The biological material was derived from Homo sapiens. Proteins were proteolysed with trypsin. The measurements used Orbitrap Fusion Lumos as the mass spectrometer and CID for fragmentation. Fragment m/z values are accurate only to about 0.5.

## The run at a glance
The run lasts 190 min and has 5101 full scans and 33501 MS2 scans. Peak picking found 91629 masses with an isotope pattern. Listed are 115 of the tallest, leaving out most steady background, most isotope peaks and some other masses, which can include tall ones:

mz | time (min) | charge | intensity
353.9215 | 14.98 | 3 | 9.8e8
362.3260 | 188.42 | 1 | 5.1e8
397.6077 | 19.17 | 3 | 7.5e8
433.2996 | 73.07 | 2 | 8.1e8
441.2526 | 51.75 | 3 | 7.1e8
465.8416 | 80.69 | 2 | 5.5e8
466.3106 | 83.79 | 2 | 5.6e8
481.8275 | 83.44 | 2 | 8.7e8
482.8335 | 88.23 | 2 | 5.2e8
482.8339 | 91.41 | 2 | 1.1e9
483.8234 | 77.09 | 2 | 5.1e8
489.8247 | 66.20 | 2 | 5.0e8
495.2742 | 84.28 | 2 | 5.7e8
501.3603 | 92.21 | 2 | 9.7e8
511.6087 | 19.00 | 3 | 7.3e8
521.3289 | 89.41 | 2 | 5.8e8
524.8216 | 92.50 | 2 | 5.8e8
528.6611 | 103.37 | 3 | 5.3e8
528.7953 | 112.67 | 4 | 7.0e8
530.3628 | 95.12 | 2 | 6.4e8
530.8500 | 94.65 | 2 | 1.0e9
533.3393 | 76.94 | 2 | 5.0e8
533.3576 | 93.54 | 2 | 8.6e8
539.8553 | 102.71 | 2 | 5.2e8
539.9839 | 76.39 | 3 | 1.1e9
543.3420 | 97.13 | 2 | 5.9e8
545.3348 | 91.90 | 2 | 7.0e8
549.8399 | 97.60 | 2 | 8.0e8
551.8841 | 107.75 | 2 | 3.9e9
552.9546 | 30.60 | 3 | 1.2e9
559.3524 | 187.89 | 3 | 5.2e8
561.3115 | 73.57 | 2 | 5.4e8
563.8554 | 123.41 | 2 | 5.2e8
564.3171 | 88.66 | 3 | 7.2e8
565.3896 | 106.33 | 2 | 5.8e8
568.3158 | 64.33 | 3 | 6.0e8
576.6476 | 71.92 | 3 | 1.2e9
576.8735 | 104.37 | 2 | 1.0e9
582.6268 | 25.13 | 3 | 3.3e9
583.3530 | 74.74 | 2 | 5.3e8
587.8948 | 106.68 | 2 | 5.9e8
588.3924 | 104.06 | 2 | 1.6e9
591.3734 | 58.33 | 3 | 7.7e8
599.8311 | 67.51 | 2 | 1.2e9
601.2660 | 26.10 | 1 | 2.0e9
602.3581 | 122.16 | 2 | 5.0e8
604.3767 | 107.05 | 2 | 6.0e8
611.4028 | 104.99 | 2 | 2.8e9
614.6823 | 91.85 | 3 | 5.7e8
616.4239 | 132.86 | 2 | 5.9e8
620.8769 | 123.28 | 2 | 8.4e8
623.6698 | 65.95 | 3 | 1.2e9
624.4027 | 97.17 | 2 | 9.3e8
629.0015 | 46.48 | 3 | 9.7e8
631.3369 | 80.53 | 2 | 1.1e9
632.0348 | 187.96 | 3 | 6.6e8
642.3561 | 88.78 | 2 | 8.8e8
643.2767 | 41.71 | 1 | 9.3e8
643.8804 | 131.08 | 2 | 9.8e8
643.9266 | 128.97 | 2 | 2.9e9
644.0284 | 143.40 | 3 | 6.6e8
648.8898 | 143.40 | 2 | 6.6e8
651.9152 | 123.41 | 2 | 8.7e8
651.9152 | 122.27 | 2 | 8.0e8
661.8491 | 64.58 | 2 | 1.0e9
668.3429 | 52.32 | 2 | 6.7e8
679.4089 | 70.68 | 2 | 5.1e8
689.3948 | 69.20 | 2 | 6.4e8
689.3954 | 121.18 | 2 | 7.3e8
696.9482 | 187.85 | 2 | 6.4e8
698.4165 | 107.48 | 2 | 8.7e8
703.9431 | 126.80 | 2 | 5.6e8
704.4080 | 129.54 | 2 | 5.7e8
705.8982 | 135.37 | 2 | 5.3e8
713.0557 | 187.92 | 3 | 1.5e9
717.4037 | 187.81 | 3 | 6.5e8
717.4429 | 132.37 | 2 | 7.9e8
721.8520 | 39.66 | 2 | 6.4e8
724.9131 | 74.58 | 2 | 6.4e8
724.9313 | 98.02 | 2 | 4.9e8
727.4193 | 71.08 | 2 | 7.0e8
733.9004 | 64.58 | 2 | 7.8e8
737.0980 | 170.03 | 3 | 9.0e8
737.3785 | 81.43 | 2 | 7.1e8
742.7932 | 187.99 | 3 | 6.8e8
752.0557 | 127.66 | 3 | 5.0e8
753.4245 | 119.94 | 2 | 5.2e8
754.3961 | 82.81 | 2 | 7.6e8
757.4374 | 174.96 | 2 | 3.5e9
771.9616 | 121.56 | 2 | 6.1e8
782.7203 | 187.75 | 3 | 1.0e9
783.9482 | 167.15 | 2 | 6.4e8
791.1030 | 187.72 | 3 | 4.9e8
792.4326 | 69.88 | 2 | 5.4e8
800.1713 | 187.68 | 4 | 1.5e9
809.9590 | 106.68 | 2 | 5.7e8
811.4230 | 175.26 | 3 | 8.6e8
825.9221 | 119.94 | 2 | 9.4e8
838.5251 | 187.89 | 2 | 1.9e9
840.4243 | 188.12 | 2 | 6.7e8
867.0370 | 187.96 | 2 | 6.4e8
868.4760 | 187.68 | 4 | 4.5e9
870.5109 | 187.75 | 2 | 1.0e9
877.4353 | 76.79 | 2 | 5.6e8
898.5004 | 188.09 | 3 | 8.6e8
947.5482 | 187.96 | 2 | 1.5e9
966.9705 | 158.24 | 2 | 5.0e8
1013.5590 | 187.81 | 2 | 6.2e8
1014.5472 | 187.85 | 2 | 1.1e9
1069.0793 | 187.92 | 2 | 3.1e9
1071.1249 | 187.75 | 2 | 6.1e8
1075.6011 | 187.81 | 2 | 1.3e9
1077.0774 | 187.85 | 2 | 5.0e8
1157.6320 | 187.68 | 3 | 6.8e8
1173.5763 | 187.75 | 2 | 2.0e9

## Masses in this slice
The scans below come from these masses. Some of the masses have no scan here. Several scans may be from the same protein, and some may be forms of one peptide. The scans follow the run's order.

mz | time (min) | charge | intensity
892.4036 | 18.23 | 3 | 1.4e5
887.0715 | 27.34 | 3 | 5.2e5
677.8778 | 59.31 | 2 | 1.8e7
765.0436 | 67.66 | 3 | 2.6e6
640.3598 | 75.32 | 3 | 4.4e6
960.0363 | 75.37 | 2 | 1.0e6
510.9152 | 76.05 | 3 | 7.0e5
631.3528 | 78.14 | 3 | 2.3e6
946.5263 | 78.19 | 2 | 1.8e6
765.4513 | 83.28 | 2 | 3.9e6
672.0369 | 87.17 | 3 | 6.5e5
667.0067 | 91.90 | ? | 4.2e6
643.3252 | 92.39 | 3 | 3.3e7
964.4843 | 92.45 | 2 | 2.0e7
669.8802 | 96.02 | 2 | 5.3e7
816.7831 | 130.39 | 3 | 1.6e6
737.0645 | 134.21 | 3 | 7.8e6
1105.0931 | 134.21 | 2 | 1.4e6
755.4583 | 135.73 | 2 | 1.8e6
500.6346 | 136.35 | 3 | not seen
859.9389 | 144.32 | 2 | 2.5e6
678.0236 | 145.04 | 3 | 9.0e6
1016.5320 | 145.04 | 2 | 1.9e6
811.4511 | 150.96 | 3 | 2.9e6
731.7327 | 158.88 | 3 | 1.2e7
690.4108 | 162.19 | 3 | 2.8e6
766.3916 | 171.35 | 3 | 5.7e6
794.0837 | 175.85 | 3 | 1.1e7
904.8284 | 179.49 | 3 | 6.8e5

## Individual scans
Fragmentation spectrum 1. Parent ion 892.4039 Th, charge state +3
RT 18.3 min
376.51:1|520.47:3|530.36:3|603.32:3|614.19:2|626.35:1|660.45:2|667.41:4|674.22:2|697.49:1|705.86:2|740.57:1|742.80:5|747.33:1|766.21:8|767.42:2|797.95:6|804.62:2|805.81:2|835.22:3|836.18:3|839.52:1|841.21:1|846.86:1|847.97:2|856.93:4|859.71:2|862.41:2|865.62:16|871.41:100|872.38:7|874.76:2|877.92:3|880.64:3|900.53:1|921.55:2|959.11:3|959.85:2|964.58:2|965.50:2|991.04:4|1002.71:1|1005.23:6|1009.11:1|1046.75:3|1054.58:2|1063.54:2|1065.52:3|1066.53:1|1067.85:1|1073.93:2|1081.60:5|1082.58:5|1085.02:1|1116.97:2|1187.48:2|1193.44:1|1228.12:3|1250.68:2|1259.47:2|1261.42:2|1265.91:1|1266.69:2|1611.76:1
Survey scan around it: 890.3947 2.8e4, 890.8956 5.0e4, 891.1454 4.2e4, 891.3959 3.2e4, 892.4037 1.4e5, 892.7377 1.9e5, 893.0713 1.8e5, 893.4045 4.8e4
Peptide matches:
- [+229.1629]-TISESSSC[+57.0215]PSC[+57.0215]GQTC[+57.0215]HM[+15.9949]SGK[+229.1629] (0.90)
From: Proline-rich protein 11 (PRR11, Q96HE9)
Peaks accounted for: {"y3": 520.47, "y4": 667.41, "y12++": 797.95, "y5": 804.62, "y13++": 877.92, "b16++": 1005.23, "y7": 1065.52, "y7 isotope": 1066.53, "b8": 1081.60}

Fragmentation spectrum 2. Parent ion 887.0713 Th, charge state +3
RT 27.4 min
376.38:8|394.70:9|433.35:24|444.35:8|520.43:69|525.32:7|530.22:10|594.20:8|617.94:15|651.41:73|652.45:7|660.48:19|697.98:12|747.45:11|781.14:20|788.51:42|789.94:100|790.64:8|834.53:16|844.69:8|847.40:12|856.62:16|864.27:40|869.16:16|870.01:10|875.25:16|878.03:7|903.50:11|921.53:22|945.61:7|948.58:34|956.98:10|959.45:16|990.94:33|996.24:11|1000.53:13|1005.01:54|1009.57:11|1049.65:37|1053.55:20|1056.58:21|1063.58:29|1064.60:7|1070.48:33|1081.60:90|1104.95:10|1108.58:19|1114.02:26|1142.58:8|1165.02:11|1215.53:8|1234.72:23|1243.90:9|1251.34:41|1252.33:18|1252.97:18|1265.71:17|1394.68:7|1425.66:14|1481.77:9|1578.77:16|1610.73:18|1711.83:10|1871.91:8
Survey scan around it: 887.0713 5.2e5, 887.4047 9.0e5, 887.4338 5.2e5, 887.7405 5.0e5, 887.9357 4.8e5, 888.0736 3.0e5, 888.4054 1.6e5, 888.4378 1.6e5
Compared with scan 1, this peptide measures about 16.00 Da lighter. The peaks in common include scan 1's b8, b16++ and y3. Shifted by that mass, divided by the ion's charge: scan 1's y4 to 651.41, y5 to 788.51, y7 to 1049.65, y12++ to 789.94.
Peptide matches:
- [+229.1629]-TISESSSC[+57.0215]PSC[+57.0215]GQTC[+57.0215]HMSGK[+229.1629] (0.99)
From: Proline-rich protein 11 (PRR11, Q96HE9)
Peaks accounted for: {"y1": 376.38, "y2": 433.35, "b2": 444.35, "y3": 520.43, "y7++": 525.32, "y9++": 617.94, "y4": 651.41, "y4 isotope": 652.45, "b4": 660.48, "y10++": 697.98, "b5": 747.45, "y12-H2O++": 781.14, "y5": 788.51, "y12++": 789.94, "b6": 834.53, "b14-H2O++": 847.40, "b14++": 856.62, "b7-H2O": 903.50, "b7": 921.53, "y6": 948.58, "y15++": 956.98, "b16-H2O++": 996.24, "y16++": 1000.53, "b16++": 1005.01, "y7": 1049.65, "a8": 1053.55, "b8-H2O": 1063.58, "b8-H2O isotope": 1064.60, "b17++": 1070.48, "b8": 1081.60, "b18-H2O++": 1104.95, "y18++": 1108.58, "b18++": 1114.02, "b19++": 1142.58, "y19++": 1165.02, "y9": 1234.72, "b10": 1265.71, "y10": 1394.68, "b11": 1425.66, "y11": 1481.77, "y12": 1578.77, "b13": 1610.73, "b14": 1711.83, "b15": 1871.91}

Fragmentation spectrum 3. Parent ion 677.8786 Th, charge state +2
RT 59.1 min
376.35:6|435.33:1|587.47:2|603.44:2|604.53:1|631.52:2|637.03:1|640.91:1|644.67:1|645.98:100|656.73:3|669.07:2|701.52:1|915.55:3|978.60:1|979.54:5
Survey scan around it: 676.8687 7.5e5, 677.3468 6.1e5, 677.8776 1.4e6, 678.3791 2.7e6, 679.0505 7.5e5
Peptide matches:
- [+229.1629]-M[+15.9949]C[+57.0215]TLIDK[+229.1629] (0.90)
From: Coatomer subunit alpha (COPA, P53621)
Peaks accounted for: {"y1": 376.35, "p-H2O++": 669.07, "b6": 979.54}

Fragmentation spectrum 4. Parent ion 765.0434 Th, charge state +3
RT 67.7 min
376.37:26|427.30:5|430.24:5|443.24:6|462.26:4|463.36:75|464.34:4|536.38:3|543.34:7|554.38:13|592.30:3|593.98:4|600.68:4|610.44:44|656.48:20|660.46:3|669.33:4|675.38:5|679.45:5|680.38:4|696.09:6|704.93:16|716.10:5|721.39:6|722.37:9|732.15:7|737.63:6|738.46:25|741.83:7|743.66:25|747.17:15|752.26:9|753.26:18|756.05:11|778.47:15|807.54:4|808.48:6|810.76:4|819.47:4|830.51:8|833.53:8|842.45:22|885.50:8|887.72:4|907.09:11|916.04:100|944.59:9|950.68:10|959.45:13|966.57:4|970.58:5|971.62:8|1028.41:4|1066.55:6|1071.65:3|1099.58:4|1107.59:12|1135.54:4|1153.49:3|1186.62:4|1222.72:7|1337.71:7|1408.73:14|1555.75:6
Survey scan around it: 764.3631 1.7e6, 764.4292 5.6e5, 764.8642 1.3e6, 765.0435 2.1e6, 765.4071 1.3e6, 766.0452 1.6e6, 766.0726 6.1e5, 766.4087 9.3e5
Peptide matches:
- [+229.1629]-QGQISSNYDDAM[+15.9949]QFSK[+229.1629] (0.98)
From: Zinc finger protein 281 (ZNF281, Q9Y2X9)
Peaks accounted for: {"y1": 376.37, "y5++": 443.24, "y2": 463.36, "y2 isotope": 464.34, "y7++": 536.38, "b3": 543.34, "b8++": 554.38, "y8++": 593.98, "y3": 610.44, "b4": 656.48, "b10-H2O++": 660.46, "b10++": 669.33, "y9++": 675.38, "b11++": 704.93, "y4": 738.46, "b5": 743.66, "b12++": 778.47, "y12++": 819.47, "b6": 830.51, "b13-H2O++": 833.53, "b13++": 842.45, "y5": 885.50, "b14-H2O++": 907.09, "b14++": 916.04, "b7": 944.59, "b15-H2O++": 950.68, "b15++": 959.45, "y7": 1071.65, "b8": 1107.59, "y8": 1186.62, "b9": 1222.72, "b10": 1337.71, "b11": 1408.73, "b12": 1555.75}

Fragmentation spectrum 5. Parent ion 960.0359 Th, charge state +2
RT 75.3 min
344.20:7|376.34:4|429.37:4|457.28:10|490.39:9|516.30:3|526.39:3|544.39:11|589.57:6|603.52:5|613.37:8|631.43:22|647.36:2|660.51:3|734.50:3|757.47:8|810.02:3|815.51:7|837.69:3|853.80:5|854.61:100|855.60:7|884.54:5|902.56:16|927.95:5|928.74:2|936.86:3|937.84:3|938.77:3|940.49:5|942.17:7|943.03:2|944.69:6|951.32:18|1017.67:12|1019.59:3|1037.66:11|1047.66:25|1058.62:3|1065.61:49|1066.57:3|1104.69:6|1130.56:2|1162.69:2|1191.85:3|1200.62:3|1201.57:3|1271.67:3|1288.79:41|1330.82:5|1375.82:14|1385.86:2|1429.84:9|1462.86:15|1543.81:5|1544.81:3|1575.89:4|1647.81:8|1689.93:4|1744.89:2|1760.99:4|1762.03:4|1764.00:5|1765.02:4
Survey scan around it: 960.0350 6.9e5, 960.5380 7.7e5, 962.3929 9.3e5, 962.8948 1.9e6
Peptide matches:
- [+229.1629]-NLSSPSSYPPAVNK[+229.1629] (0.99)
From: Isoform 2 of NADH dehydrogenase [ubiquinone] flavoprotein 3, mitochondrial (NDUFV3, P56181-2)
Peaks accounted for: {"b1": 344.20, "y1": 376.34, "a2": 429.37, "b2": 457.28, "y2": 490.39, "b3-H2O": 526.39, "b3": 544.39, "y3": 589.57, "a4": 603.52, "b4-H2O": 613.37, "b4": 631.43, "y4": 660.51, "y5": 757.47, "b6": 815.51, "y6": 854.61, "y6 isotope": 855.60, "b7-H2O": 884.54, "b7": 902.56, "p-H2O++": 951.32, "y7": 1017.67, "a8": 1037.66, "b8-H2O": 1047.66, "b8": 1065.61, "b8 isotope": 1066.57, "y8": 1104.69, "b9": 1162.69, "y9": 1191.85, "y10-NH3": 1271.67, "y10": 1288.79, "b11": 1330.82, "y11": 1375.82, "b12": 1429.84, "y12": 1462.86, "b13": 1543.81, "b13 isotope": 1544.81, "y13": 1575.89}

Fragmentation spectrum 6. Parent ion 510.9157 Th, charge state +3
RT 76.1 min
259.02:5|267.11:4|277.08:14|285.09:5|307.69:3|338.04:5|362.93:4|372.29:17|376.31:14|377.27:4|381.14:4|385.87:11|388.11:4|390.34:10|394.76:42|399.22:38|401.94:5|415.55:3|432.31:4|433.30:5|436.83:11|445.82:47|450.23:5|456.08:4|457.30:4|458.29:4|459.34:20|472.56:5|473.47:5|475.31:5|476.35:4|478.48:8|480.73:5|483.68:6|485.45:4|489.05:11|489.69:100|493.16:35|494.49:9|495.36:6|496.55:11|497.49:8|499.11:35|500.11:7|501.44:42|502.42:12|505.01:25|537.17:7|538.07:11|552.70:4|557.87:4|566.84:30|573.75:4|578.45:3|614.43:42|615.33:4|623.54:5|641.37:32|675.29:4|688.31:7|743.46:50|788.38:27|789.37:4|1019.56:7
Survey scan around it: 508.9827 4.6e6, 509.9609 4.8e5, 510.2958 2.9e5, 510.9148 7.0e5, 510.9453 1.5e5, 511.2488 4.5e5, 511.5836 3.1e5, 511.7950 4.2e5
Peptide matches:
- [+229.1629]-AAELEM[+15.9949]ELNEH (0.99)
From: Prefoldin subunit 2 (PFDN2, Q9UHV9)
Peaks accounted for: {"y2-H2O": 267.11, "y2": 285.09, "b2 or b5++": 372.29, "y6-H2O++": 385.87, "y6++": 394.76, "y3": 399.22, "b6-H2O++": 436.83, "b6++": 445.82, "y7++": 459.34, "b7-H2O++ or b3": 501.44, "p-H2O+++": 505.01, "b8-H2O++": 557.87, "b8++": 566.84, "b4": 614.43, "b4 isotope": 615.33, "y5": 641.37, "b5": 743.46, "y6": 788.38, "y6 isotope": 789.37, "b7": 1019.56}

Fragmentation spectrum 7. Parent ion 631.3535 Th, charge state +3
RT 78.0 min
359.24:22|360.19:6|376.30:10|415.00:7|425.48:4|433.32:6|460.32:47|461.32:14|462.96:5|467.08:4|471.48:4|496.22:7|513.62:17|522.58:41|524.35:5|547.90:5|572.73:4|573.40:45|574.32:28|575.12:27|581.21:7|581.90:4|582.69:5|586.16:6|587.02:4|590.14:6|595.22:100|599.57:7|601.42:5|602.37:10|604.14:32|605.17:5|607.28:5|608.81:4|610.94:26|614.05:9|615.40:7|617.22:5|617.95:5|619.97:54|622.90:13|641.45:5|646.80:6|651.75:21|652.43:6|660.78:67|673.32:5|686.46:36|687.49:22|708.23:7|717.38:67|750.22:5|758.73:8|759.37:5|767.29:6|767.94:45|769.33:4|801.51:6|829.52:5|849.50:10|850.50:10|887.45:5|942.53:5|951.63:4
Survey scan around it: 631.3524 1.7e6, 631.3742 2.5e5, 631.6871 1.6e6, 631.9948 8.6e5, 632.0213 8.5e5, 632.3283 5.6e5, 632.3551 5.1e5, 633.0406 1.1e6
Peptide matches:
- [+229.1629]-IQQQTNTYIITPSR (0.99)
From: RNA-binding protein MEX3A (MEX3A, A1L020)
Peaks accounted for: {"y3": 359.24, "y3 isotope": 360.19, "y7++": 425.48, "y4": 460.32, "y4 isotope": 461.32, "b2": 471.48, "b7++": 522.58, "y5": 573.40, "b8++": 604.14, "b9++": 660.78, "y6": 686.46, "b10++": 717.38, "b11-H2O++": 758.73, "y7": 849.50, "b6": 942.53}

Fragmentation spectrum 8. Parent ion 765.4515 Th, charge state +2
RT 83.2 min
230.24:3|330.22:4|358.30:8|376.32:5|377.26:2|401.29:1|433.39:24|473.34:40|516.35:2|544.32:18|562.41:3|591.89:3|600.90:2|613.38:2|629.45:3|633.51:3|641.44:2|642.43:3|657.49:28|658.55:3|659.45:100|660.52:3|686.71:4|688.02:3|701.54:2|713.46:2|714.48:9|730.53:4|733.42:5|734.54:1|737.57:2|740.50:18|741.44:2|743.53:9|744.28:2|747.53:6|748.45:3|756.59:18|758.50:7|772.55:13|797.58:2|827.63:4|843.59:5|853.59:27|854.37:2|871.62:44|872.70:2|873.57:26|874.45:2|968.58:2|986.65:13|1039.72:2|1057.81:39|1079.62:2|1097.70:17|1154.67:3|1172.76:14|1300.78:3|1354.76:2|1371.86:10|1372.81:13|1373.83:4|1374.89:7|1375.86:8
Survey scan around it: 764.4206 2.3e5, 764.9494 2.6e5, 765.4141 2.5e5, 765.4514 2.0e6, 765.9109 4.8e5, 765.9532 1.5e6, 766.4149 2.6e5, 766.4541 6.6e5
Peptide matches:
- [+229.1629]-QDALTLPEGK[+229.1629] (0.99)
From: E3 ubiquitin-protein ligase SHPRH (SHPRH, Q149N8)
Peaks accounted for: {"a1": 330.22, "y1": 376.32, "y1 isotope": 377.26, "y2": 433.39, "b2": 473.34, "a3": 516.35, "b3": 544.32, "y3": 562.41, "a4": 629.45, "y4-H2O": 641.44, "y4-NH3": 642.43, "b4": 657.49, "b4 isotope": 658.55, "y4": 659.45, "y4 isotope": 660.52, "a5": 730.53, "b5-H2O": 740.50, "p-H2O++": 756.59, "b5": 758.50, "y5": 772.55, "a6": 843.59, "b6-H2O": 853.59, "b6": 871.62, "b6 isotope": 872.70, "y6": 873.57, "y6 isotope": 874.45, "y7": 986.65, "y8-H2O": 1039.72, "y8": 1057.81, "b8-H2O": 1079.62, "b8": 1097.70, "b9": 1154.67, "y9": 1172.76}

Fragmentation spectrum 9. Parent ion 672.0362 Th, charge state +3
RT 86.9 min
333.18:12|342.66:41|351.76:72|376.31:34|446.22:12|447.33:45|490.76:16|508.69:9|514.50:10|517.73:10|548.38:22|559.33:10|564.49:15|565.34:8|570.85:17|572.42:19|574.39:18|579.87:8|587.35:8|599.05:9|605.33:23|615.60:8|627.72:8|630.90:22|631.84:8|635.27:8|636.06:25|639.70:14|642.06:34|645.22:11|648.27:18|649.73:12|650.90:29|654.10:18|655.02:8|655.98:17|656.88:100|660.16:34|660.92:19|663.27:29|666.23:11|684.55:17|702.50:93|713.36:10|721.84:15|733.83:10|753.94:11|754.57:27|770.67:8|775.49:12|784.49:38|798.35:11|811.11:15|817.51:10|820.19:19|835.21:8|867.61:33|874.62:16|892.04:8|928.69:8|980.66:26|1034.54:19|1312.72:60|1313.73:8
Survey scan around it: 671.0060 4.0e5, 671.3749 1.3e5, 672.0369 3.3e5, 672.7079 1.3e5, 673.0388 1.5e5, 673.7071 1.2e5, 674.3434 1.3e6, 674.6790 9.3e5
Peptide matches:
- VRGDINVLLC[+57.0215]GDPGTAK[+229.1629] (0.99)
From: DNA replication licensing factor MCM2 (MCM2, P49736)
Peaks accounted for: {"y5++": 351.76, "y1": 376.31, "y2": 447.33, "b9++": 490.76, "y8++": 517.73, "y3": 548.38, "b10++": 570.85, "y9++": 574.39, "y4-H2O": 587.35, "y4": 605.33, "y10++": 630.90, "b12++": 656.88, "p-H2O+++": 666.23, "y5": 702.50, "b14++": 733.83, "b7": 754.57, "b15-H2O++": 775.49, "b15++": 784.49, "b16-H2O++": 811.11, "y6": 817.51, "b16++": 820.19, "b8": 867.61, "y7": 874.62, "b9": 980.66, "y8": 1034.54, "b12": 1312.72, "b12 isotope": 1313.73}

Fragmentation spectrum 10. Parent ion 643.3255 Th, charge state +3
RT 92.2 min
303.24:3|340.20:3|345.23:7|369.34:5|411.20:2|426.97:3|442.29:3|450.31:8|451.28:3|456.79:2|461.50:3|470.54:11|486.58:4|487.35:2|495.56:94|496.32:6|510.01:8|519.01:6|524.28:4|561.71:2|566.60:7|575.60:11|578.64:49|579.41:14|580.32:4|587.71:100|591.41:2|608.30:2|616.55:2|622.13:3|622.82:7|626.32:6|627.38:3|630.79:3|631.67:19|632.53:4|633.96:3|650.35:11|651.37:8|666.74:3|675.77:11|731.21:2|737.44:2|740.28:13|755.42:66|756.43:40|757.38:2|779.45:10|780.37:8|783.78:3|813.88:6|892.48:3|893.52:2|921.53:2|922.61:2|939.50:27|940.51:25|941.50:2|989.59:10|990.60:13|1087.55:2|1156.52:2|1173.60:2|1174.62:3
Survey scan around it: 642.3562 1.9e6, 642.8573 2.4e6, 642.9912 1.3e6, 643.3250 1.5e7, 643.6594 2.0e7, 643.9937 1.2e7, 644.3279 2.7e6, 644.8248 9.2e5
Peptide matches:
- [+229.1629]-DPPSEPSPLEAEFQR (0.99)
From: Receptor-type tyrosine-protein phosphatase C (PTPRC, P08575)
Peaks accounted for: {"y2": 303.24, "b1": 345.23, "b2": 442.29, "y3": 450.31, "y3 isotope": 451.28, "b7++": 470.54, "y8++": 495.56, "b8-H2O++": 510.01, "b9++": 575.60, "y10++": 587.71, "b4-H2O": 608.30, "b4": 626.32, "b4 isotope": 627.38, "y5": 650.35, "b11++": 675.77, "b12++": 740.28, "b5": 755.42, "b5 isotope": 756.43, "y6": 779.45, "y7": 892.48, "y7 isotope": 893.52, "b7": 939.50, "y8": 989.59, "y10": 1173.60}

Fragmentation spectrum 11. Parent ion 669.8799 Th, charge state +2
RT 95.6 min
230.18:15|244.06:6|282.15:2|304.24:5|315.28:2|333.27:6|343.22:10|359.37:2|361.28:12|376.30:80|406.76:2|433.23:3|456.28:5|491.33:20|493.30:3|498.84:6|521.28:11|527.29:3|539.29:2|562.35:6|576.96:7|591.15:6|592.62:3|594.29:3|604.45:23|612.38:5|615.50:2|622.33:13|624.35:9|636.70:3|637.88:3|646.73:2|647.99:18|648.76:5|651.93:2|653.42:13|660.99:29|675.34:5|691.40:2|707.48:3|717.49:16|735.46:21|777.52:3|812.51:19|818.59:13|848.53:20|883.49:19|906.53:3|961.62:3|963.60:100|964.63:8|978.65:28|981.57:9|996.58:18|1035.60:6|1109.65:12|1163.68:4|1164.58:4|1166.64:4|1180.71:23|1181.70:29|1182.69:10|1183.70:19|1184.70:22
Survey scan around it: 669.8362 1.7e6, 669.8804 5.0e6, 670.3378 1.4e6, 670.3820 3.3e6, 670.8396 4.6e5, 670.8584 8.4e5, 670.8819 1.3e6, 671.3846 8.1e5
Peptide matches:
- [+229.1629]-MC[+57.0215]TLIDK[+229.1629] (0.99)
From: Coatomer subunit alpha (COPA, P53621)
Peaks accounted for: {"a1": 333.27, "b1": 361.28, "y1": 376.30, "y2": 491.33, "a2": 493.30, "b2": 521.28, "a3": 594.29, "y3": 604.45, "b3": 622.33, "p-H2O++": 660.99, "a4": 707.48, "y4": 717.49, "b4": 735.46, "y5": 818.59, "b5": 848.53, "y6-NH3": 961.62, "b6": 963.60, "b6 isotope": 964.63, "y6": 978.65}

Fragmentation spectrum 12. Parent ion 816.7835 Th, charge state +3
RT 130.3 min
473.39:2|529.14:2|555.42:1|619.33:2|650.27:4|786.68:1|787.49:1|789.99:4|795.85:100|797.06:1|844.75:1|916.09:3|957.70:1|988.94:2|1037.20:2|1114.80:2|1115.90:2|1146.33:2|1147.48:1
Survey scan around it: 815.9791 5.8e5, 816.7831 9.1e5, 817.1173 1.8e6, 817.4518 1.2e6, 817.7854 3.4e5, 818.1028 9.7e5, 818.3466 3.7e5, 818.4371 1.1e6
Peptide matches:
- [+229.1629]-M[+15.9949]GGQPAFTDLEVITNRPK[+229.1629] (0.90)
From: A-kinase anchor protein 9 (AKAP9, Q99996)
Peaks accounted for: {"y7++": 529.14, "b4": 619.33, "y9++": 650.27, "y6": 957.70}

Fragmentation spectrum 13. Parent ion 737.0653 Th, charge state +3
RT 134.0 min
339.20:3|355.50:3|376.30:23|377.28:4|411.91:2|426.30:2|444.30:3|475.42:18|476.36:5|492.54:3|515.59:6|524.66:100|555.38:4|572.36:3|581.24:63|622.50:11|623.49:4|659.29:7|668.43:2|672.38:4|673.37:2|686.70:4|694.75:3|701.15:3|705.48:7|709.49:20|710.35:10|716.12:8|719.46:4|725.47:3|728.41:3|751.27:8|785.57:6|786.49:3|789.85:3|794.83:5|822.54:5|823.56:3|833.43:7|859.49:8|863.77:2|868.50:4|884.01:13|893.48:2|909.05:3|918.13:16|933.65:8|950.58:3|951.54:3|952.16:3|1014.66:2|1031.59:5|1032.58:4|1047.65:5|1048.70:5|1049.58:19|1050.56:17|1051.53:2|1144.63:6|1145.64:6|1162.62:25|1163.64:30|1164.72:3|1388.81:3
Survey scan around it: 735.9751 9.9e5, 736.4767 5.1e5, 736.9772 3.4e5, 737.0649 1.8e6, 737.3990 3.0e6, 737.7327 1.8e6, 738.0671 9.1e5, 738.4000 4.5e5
Peptide matches:
- TSGVVTSC[+57.0215]TGVLPQLSM[+15.9949]VK[+229.1629] (0.99)
From: DNA replication licensing factor MCM2 (MCM2, P49736)
Peaks accounted for: {"y1": 376.30, "y1 isotope": 377.28, "y5++": 411.91, "b5-H2O": 426.30, "b5": 444.30, "y2": 475.42, "y2 isotope": 476.36, "y3": 622.50, "y3 isotope": 623.49, "y4": 709.49, "y4 isotope": 710.35, "y5": 822.54, "y5 isotope": 823.56, "b9": 893.48, "b11-H2O": 1031.59, "b11-H2O isotope": 1032.58, "y7": 1047.65, "b11": 1049.58, "b12-H2O": 1144.63, "b12": 1162.62}

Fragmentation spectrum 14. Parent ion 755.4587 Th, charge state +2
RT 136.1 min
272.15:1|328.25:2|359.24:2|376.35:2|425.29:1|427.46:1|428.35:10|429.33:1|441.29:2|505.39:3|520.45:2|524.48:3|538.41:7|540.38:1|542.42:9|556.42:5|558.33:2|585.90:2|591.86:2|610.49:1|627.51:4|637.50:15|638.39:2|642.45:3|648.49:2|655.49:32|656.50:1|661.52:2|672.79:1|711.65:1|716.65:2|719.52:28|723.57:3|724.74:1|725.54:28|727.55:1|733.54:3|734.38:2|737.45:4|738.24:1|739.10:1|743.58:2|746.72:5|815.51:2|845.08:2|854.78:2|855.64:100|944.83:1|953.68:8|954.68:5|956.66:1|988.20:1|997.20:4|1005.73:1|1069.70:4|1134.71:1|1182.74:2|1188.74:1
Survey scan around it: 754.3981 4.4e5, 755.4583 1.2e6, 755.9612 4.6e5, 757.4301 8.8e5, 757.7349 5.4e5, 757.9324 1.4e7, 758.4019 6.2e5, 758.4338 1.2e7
Peptide matches:
- TLILDVPPGVEK[+229.1629] (0.99)
From: Receptor-type tyrosine-protein phosphatase C (PTPRC, P08575)
Peaks accounted for: {"y1-NH3": 359.24, "y1": 376.35, "y6++": 428.35, "y2": 505.39, "b5-H2O": 538.41, "b5": 556.42, "y9++": 591.86, "a6": 627.51, "b6-H2O": 637.50, "b6-H2O isotope": 638.39, "y10++": 648.49, "b6": 655.49, "b6 isotope": 656.50, "y4": 661.52, "p-H2O++": 746.72, "y6": 855.64, "y8": 1069.70}

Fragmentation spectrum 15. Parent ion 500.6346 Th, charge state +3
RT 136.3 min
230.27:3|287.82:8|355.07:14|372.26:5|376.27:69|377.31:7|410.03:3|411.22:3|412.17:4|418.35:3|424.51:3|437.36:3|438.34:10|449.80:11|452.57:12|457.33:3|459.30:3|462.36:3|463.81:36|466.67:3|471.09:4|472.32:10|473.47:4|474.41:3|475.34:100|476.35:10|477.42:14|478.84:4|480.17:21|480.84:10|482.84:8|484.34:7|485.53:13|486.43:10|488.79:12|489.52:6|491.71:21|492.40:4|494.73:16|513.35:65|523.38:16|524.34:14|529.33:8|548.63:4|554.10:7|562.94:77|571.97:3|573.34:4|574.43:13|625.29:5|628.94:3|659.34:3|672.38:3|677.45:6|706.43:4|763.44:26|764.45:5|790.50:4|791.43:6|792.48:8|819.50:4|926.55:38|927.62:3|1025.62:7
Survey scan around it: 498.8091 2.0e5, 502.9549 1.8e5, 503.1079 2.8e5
Peptide matches:
- [+229.1629]-VDVYGYVVK[+229.1629] (0.99)
From: Receptor-type tyrosine-protein phosphatase C (PTPRC, P08575)
Peaks accounted for: {"y3++": 287.82, "y1": 376.27, "y1 isotope": 377.31, "y2-H2O": 457.33, "b6++": 463.81, "y2": 475.34, "y2 isotope": 476.35, "p-H2O+++": 494.73, "b7++": 513.35, "b8++": 562.94, "y3": 574.43, "b4": 706.43, "b5": 763.44, "b5 isotope": 764.45, "b6": 926.55, "b6 isotope": 927.62, "b7": 1025.62}

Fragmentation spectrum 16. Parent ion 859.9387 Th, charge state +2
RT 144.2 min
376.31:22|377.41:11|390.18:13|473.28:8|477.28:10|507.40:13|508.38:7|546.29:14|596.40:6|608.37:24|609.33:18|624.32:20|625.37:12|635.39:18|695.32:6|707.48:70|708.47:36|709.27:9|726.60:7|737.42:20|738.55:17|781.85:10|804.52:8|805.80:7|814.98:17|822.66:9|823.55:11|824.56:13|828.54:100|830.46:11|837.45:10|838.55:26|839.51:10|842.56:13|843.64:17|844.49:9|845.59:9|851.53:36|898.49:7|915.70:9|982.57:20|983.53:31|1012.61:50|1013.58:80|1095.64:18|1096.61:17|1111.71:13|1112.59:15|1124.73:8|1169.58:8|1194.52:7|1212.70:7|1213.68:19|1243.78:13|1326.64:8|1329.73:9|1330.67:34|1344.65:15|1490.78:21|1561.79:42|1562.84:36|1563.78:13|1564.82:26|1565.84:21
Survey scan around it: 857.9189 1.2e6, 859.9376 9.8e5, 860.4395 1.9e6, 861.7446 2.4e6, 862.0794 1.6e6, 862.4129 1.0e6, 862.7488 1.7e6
Peptide matches:
- [+229.1629]-C[+57.0215]SFLC[+57.0215]DVTMK[+229.1629] (0.99)
From: Inhibitor of Bruton tyrosine kinase (IBTK, Q9P2D0)
Peaks accounted for: {"y1": 376.31, "b1": 390.18, "b2": 477.28, "y2": 507.40, "a3": 596.40, "y3": 608.37, "b3": 624.32, "y4": 707.48, "y4 isotope": 708.47, "b4": 737.42, "y5-H2O": 804.52, "y6": 982.57, "b6": 1012.61, "y7": 1095.64, "b8-H2O": 1194.52, "b8": 1212.70, "y9": 1329.73}

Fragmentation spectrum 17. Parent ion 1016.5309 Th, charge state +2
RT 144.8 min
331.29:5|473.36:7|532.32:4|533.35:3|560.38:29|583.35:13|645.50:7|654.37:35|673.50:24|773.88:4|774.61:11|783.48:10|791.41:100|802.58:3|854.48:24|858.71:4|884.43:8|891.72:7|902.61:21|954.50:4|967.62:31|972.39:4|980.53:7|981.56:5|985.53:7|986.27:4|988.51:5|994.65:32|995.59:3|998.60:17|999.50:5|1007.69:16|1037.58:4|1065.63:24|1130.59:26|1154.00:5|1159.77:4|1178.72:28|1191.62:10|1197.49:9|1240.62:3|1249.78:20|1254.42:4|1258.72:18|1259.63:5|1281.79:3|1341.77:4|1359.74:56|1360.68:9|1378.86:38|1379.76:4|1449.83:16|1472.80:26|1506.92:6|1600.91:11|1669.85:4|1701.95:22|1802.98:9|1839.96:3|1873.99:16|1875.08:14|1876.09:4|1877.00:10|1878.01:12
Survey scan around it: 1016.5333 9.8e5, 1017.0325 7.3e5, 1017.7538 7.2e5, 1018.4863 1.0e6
Peptide matches:
- [+229.1629]-TTQITQYLAEAGYTSR (0.99)
From: ATP-dependent RNA helicase DHX8 (DHX8, Q14562)
Peaks accounted for: {"b1": 331.29, "a3": 532.32, "b3": 560.38, "y5": 583.35, "a4": 645.50, "y6": 654.37, "b4": 673.50, "b5": 774.61, "y7": 783.48, "y8": 854.48, "b6-H2O": 884.43, "b6": 902.61, "y9": 967.62, "p-H2O++": 1007.69, "a7": 1037.58, "b7": 1065.63, "y10": 1130.59, "b8": 1178.72, "y11-H2O": 1240.62, "b9": 1249.78, "y11": 1258.72, "y11 isotope": 1259.63, "y12-H2O": 1341.77, "y12": 1359.74, "y12 isotope": 1360.68, "b10": 1378.86, "b10 isotope": 1379.76, "b11": 1449.83, "y13": 1472.80, "b12": 1506.92, "y14": 1600.91, "b13": 1669.85, "y15": 1701.95, "b15-H2O": 1839.96}

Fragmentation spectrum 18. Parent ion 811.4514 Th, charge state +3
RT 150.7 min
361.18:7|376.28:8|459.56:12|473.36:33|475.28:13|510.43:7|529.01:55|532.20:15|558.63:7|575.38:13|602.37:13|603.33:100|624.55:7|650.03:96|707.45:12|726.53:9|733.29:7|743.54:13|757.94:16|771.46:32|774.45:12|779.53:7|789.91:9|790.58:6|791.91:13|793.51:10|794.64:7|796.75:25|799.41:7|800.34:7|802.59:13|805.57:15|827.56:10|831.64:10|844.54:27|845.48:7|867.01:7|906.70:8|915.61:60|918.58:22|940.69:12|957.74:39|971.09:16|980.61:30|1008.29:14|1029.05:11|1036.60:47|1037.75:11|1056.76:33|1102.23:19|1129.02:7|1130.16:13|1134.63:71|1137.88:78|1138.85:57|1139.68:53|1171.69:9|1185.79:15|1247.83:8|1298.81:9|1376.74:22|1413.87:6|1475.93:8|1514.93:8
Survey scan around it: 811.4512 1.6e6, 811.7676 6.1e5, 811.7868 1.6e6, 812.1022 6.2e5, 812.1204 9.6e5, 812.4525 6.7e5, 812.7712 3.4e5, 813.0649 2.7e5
Relative to scan 12, the neutral mass is about 16.00 Da lighter. Shared peaks include scan 12's y6, y7++ and y9++. Moved by the same mass: scan 12's b4 to 603.33.
Peptide matches:
- [+229.1629]-MGGQPAFTDLEVITNRPK[+229.1629] (0.99)
From: A-kinase anchor protein 9 (AKAP9, Q99996)
Peaks accounted for: {"b1": 361.18, "y1": 376.28, "y2": 473.36, "b3": 475.28, "b8++": 510.43, "y7++": 529.01, "a4": 575.38, "b4": 603.33, "b10++": 624.55, "y9++": 650.03, "y10++": 707.45, "y4-NH3": 726.53, "y4": 743.54, "y11++": 757.94, "b6": 771.46, "p-H2O+++": 805.57, "y5-NH3": 827.56, "y12++": 831.64, "y5": 844.54, "y13++": 867.01, "y14-H2O++": 906.70, "y14++": 915.61, "b7": 918.58, "y6-NH3": 940.69, "y6": 957.74, "b16++": 980.61, "y16++": 1008.29, "b17++": 1029.05, "y17++": 1036.60, "y7": 1056.76, "b9": 1134.63, "y8": 1185.79, "b10": 1247.83, "y9": 1298.81, "b11": 1376.74, "y10": 1413.87, "b12": 1475.93, "y11": 1514.93}

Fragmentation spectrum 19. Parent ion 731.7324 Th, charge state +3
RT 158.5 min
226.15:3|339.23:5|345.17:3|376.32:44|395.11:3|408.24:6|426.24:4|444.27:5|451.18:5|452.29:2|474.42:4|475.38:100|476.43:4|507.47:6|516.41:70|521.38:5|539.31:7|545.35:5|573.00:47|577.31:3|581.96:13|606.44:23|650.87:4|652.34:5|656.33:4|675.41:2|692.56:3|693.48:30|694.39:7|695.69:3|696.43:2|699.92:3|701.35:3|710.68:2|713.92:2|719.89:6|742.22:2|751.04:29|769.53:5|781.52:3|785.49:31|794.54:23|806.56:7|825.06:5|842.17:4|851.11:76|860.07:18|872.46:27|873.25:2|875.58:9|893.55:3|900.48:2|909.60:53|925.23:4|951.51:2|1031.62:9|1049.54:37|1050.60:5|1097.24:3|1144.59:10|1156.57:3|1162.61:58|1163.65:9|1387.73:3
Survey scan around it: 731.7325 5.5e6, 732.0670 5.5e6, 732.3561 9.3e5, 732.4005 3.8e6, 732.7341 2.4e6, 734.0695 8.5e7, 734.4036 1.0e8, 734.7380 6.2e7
Relative to scan 13, this peptide measures about 16.00 Da lighter. Recurring here: scan 13's b5, b9, b11, b12, y1 and y2. Shifted by that mass: that scan's y3 to 606.44, y4 to 693.48, y5 to 806.56, y7 to 1031.62.
Peptide matches:
- TSGVVTSC[+57.0215]TGVLPQLSMVK[+229.1629] (0.99)
From: DNA replication licensing factor MCM2 (MCM2, P49736)
Peaks accounted for: {"b4": 345.17, "y1": 376.32, "b5-H2O": 426.24, "b5": 444.27, "y2": 475.38, "y2 isotope": 476.43, "b11-H2O++ or y7++": 516.41, "b6": 545.35, "b12-H2O++ or y8++": 573.00, "b12++": 581.96, "y3": 606.44, "y10++": 650.87, "y4-H2O": 675.41, "y4": 693.48, "b15++": 751.04, "y12++": 781.52, "b16-H2O++": 785.49, "b16++": 794.54, "y5": 806.56, "y13++": 825.06, "b17-H2O++": 851.11, "b17++": 860.07, "y14++": 875.58, "b9": 893.55, "b18-H2O++": 900.48, "b18++": 909.60, "y15++": 925.23, "y7": 1031.62, "b11": 1049.54, "b11 isotope": 1050.60, "b12-H2O": 1144.59, "b12": 1162.61, "b12 isotope": 1163.65, "b14": 1387.73}

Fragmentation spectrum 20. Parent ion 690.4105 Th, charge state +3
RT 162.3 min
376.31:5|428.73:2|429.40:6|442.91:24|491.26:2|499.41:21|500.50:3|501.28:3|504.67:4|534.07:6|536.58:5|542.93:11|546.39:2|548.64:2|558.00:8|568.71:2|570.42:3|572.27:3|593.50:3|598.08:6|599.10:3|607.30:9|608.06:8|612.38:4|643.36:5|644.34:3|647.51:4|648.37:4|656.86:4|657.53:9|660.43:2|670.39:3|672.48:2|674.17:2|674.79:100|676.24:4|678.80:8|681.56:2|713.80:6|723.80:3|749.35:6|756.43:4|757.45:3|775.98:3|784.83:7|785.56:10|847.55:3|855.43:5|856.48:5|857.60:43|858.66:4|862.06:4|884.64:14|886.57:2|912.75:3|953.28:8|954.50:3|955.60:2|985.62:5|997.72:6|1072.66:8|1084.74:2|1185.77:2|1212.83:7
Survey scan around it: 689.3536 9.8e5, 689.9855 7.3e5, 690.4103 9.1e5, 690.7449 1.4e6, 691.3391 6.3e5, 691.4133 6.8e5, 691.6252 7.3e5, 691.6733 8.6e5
Peptide matches:
- [+229.1629]-AISAPTSPTRLSHSGK[+229.1629] at M+1 (0.40)
- [+229.1629]-AGAEREATGVVRPVAK[+229.1629] (0.15)
- something else (0.45)
From: Mitochondrial dynamics protein MIEF1 (MIEF1, Q9NQG6), if the peptide is right
Fragments explained for the leading candidate: {"y1": 376.31, "y8++": 558.00, "y4": 657.53, "y6 or b7": 857.60, "y15++": 884.64}

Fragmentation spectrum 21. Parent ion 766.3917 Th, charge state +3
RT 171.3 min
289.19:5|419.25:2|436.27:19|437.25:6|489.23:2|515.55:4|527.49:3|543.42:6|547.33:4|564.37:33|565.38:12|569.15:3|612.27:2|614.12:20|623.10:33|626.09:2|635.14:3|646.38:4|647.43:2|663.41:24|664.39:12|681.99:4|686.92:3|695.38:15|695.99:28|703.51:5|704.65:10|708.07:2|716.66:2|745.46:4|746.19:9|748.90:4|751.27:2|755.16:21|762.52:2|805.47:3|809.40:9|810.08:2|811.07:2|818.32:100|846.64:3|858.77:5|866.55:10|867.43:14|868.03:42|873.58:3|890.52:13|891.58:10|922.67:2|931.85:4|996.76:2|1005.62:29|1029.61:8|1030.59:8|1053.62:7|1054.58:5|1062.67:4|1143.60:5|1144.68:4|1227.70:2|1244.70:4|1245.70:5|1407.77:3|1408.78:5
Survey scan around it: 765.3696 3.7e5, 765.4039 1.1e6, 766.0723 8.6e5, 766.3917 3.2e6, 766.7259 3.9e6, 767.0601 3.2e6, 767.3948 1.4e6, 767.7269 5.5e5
Peptide matches:
- [+229.1629]-SIIC[+57.0215]YYNTYQVVQFNR (0.99)
From: Ragulator complex protein LAMTOR3 (LAMTOR3, Q9UHA4)
Peaks accounted for: {"y2": 289.19, "y3-NH3": 419.25, "y3": 436.27, "y3 isotope": 437.25, "y8++": 527.49, "b3": 543.42, "y4-NH3": 547.33, "y4": 564.37, "y4 isotope": 565.38, "b8-H2O++": 614.12, "b8++": 623.10, "y5-NH3": 646.38, "y5": 663.41, "y5 isotope": 664.39, "b9-H2O++": 695.38, "b4": 703.51, "b9++": 704.65, "y6-NH3": 745.46, "y6": 762.52, "b11-H2O++ or b11-NH3++": 809.40, "b11++": 818.32, "b5": 866.55, "b12++": 867.43, "y7-NH3": 873.58, "y7": 890.52, "b6": 1029.61, "y8": 1053.62, "y8 isotope": 1054.58, "b7": 1143.60, "b7 isotope": 1144.68, "b8": 1244.70, "b9": 1407.77}

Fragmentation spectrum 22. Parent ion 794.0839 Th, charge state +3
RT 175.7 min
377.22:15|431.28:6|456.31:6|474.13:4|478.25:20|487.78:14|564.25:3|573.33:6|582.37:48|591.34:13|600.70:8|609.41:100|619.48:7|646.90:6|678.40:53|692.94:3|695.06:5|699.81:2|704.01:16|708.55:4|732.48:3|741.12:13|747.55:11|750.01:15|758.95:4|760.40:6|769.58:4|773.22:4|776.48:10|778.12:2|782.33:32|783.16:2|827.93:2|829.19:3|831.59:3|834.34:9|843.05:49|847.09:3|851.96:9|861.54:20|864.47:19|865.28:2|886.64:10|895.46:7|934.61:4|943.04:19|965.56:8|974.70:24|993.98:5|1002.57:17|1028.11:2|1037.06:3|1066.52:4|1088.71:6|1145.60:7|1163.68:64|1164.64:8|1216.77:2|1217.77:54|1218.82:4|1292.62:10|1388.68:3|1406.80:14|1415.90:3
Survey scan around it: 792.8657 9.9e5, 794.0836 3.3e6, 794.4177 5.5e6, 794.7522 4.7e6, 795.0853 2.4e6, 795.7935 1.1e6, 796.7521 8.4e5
Peptide matches:
- [+229.1629]-ILYQNLNEPTTWSLTSDR (0.99)
From: A-kinase anchor protein 9 (AKAP9, Q99996)
Peaks accounted for: {"y3": 377.22, "b2": 456.31, "y4": 478.25, "y10++": 582.37, "y5": 591.34, "b8++": 609.41, "b3": 619.48, "y11++": 646.90, "y6": 678.40, "y12++": 704.01, "b10++": 708.55, "b4": 747.55, "b11-H2O++": 750.01, "b11++": 758.95, "y13++": 760.40, "b12-H2O++": 843.05, "b12++": 851.96, "b5": 861.54, "y7": 864.47, "y7 isotope": 865.28, "b13-H2O++": 886.64, "b13++": 895.46, "b14-H2O++": 943.04, "y8": 965.56, "b6": 974.70, "b15++": 1002.57, "b16-H2O++": 1037.06, "y9": 1066.52, "b7": 1088.71, "y10-H2O": 1145.60, "y10": 1163.68, "y10 isotope": 1164.64, "b8": 1217.77, "b8 isotope": 1218.82, "y11": 1292.62, "y12-H2O": 1388.68, "y12": 1406.80, "b10": 1415.90}

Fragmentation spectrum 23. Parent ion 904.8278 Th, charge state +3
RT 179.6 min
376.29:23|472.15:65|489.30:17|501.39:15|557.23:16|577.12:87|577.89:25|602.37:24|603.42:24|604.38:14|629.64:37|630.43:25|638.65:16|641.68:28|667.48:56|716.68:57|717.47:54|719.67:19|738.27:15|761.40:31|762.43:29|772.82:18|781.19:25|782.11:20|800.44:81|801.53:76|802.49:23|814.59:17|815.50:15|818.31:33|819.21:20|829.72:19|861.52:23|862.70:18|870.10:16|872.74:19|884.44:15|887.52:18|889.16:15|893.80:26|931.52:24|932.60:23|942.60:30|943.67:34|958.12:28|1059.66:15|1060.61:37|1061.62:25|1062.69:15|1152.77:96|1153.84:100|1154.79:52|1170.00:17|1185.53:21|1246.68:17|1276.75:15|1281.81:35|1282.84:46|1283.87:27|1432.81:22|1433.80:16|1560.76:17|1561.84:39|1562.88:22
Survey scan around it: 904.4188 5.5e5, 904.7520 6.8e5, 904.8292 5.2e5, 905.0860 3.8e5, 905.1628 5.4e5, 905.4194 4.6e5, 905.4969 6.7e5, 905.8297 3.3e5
Peptide matches:
- [+229.1629]-AAEPAMPNTYGVEPLPQEVLK[+229.1629] (0.90)
From: DNA replication licensing factor MCM2 (MCM2, P49736)
Peaks accounted for: {"y1": 376.29, "y2": 489.30, "b3": 501.39, "y8++": 577.12, "b10++": 638.65, "y9++": 641.68, "b12++": 716.68, "y4": 717.47, "y11++": 719.67, "b13++": 781.19, "b6": 800.44, "b14++": 829.72, "y6": 942.60, "y8": 1152.77, "y9": 1281.81, "b13": 1560.76}

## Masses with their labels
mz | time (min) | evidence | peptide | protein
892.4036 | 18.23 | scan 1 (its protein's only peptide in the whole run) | [+229.1629]-TISESSSC[+57.0215]PSC[+57.0215]GQTC[+57.0215]HM[+15.9949]SGK[+229.1629] | PRR11 (rests on one peptide)
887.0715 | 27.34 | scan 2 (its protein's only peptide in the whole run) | [+229.1629]-TISESSSC[+57.0215]PSC[+57.0215]GQTC[+57.0215]HMSGK[+229.1629] | PRR11 (rests on one peptide)
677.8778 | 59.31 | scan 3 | [+229.1629]-M[+15.9949]C[+57.0215]TLIDK[+229.1629] | COPA
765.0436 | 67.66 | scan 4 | [+229.1629]-QGQISSNYDDAM[+15.9949]QFSK[+229.1629] | ZNF281
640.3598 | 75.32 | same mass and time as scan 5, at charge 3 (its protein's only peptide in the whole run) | [+229.1629]-NLSSPSSYPPAVNK[+229.1629] | NDUFV3 (rests on one peptide)
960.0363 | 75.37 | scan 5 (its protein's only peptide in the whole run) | [+229.1629]-NLSSPSSYPPAVNK[+229.1629] | NDUFV3 (rests on one peptide)
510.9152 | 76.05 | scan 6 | [+229.1629]-AAELEM[+15.9949]ELNEH | PFDN2
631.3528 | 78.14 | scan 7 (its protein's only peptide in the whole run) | [+229.1629]-IQQQTNTYIITPSR | MEX3A (rests on one peptide)
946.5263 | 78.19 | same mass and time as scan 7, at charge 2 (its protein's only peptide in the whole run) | [+229.1629]-IQQQTNTYIITPSR | MEX3A (rests on one peptide)
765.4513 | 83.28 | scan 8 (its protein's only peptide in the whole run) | [+229.1629]-QDALTLPEGK[+229.1629] | SHPRH (rests on one peptide)
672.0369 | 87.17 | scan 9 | VRGDINVLLC[+57.0215]GDPGTAK[+229.1629] | MCM2
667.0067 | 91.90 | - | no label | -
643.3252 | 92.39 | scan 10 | [+229.1629]-DPPSEPSPLEAEFQR | PTPRC
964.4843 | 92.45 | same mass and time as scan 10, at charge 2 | [+229.1629]-DPPSEPSPLEAEFQR | PTPRC
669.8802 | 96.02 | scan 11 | [+229.1629]-MC[+57.0215]TLIDK[+229.1629] | COPA
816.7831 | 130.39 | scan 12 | [+229.1629]-M[+15.9949]GGQPAFTDLEVITNRPK[+229.1629] | AKAP9
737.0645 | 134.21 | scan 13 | TSGVVTSC[+57.0215]TGVLPQLSM[+15.9949]VK[+229.1629] | MCM2
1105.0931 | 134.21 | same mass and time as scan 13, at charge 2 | TSGVVTSC[+57.0215]TGVLPQLSM[+15.9949]VK[+229.1629] | MCM2
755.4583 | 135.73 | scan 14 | TLILDVPPGVEK[+229.1629] | PTPRC
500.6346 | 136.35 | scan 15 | [+229.1629]-VDVYGYVVK[+229.1629] | PTPRC
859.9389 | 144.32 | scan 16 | [+229.1629]-C[+57.0215]SFLC[+57.0215]DVTMK[+229.1629] | IBTK
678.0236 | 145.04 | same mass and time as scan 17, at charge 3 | [+229.1629]-TTQITQYLAEAGYTSR | DHX8
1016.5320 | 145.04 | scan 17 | [+229.1629]-TTQITQYLAEAGYTSR | DHX8
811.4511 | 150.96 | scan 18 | [+229.1629]-MGGQPAFTDLEVITNRPK[+229.1629] | AKAP9
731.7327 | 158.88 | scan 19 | TSGVVTSC[+57.0215]TGVLPQLSMVK[+229.1629] | MCM2
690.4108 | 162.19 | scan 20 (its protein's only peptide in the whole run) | [+229.1629]-AISAPTSPTRLSHSGK[+229.1629] at M+1 (only a guess) | MIEF1, if the peptide is right (rests on one peptide)
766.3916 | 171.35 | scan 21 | [+229.1629]-SIIC[+57.0215]YYNTYQVVQFNR | LAMTOR3
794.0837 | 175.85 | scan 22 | [+229.1629]-ILYQNLNEPTTWSLTSDR | AKAP9
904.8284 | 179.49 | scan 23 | [+229.1629]-AAEPAMPNTYGVEPLPQEVLK[+229.1629] | MCM2

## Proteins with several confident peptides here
- Scans 9, 13, 19 and 23: 3 peptides of DNA replication licensing factor MCM2 (MCM2, P49736). These scans cover residues 308-326, 513-529 and 701-721 of its 904 residues.
- Scans 10, 14 and 15: 3 peptides of Receptor-type tyrosine-protein phosphatase C (PTPRC, P08575). These scans cover residues 294-305, 879-887 and 936-950 of its 1306 residues.
- Scans 12, 18 and 22: 2 peptides of A-kinase anchor protein 9 (AKAP9, Q99996). These scans cover residues 3459-3476 and 3743-3760 of its 3907 residues.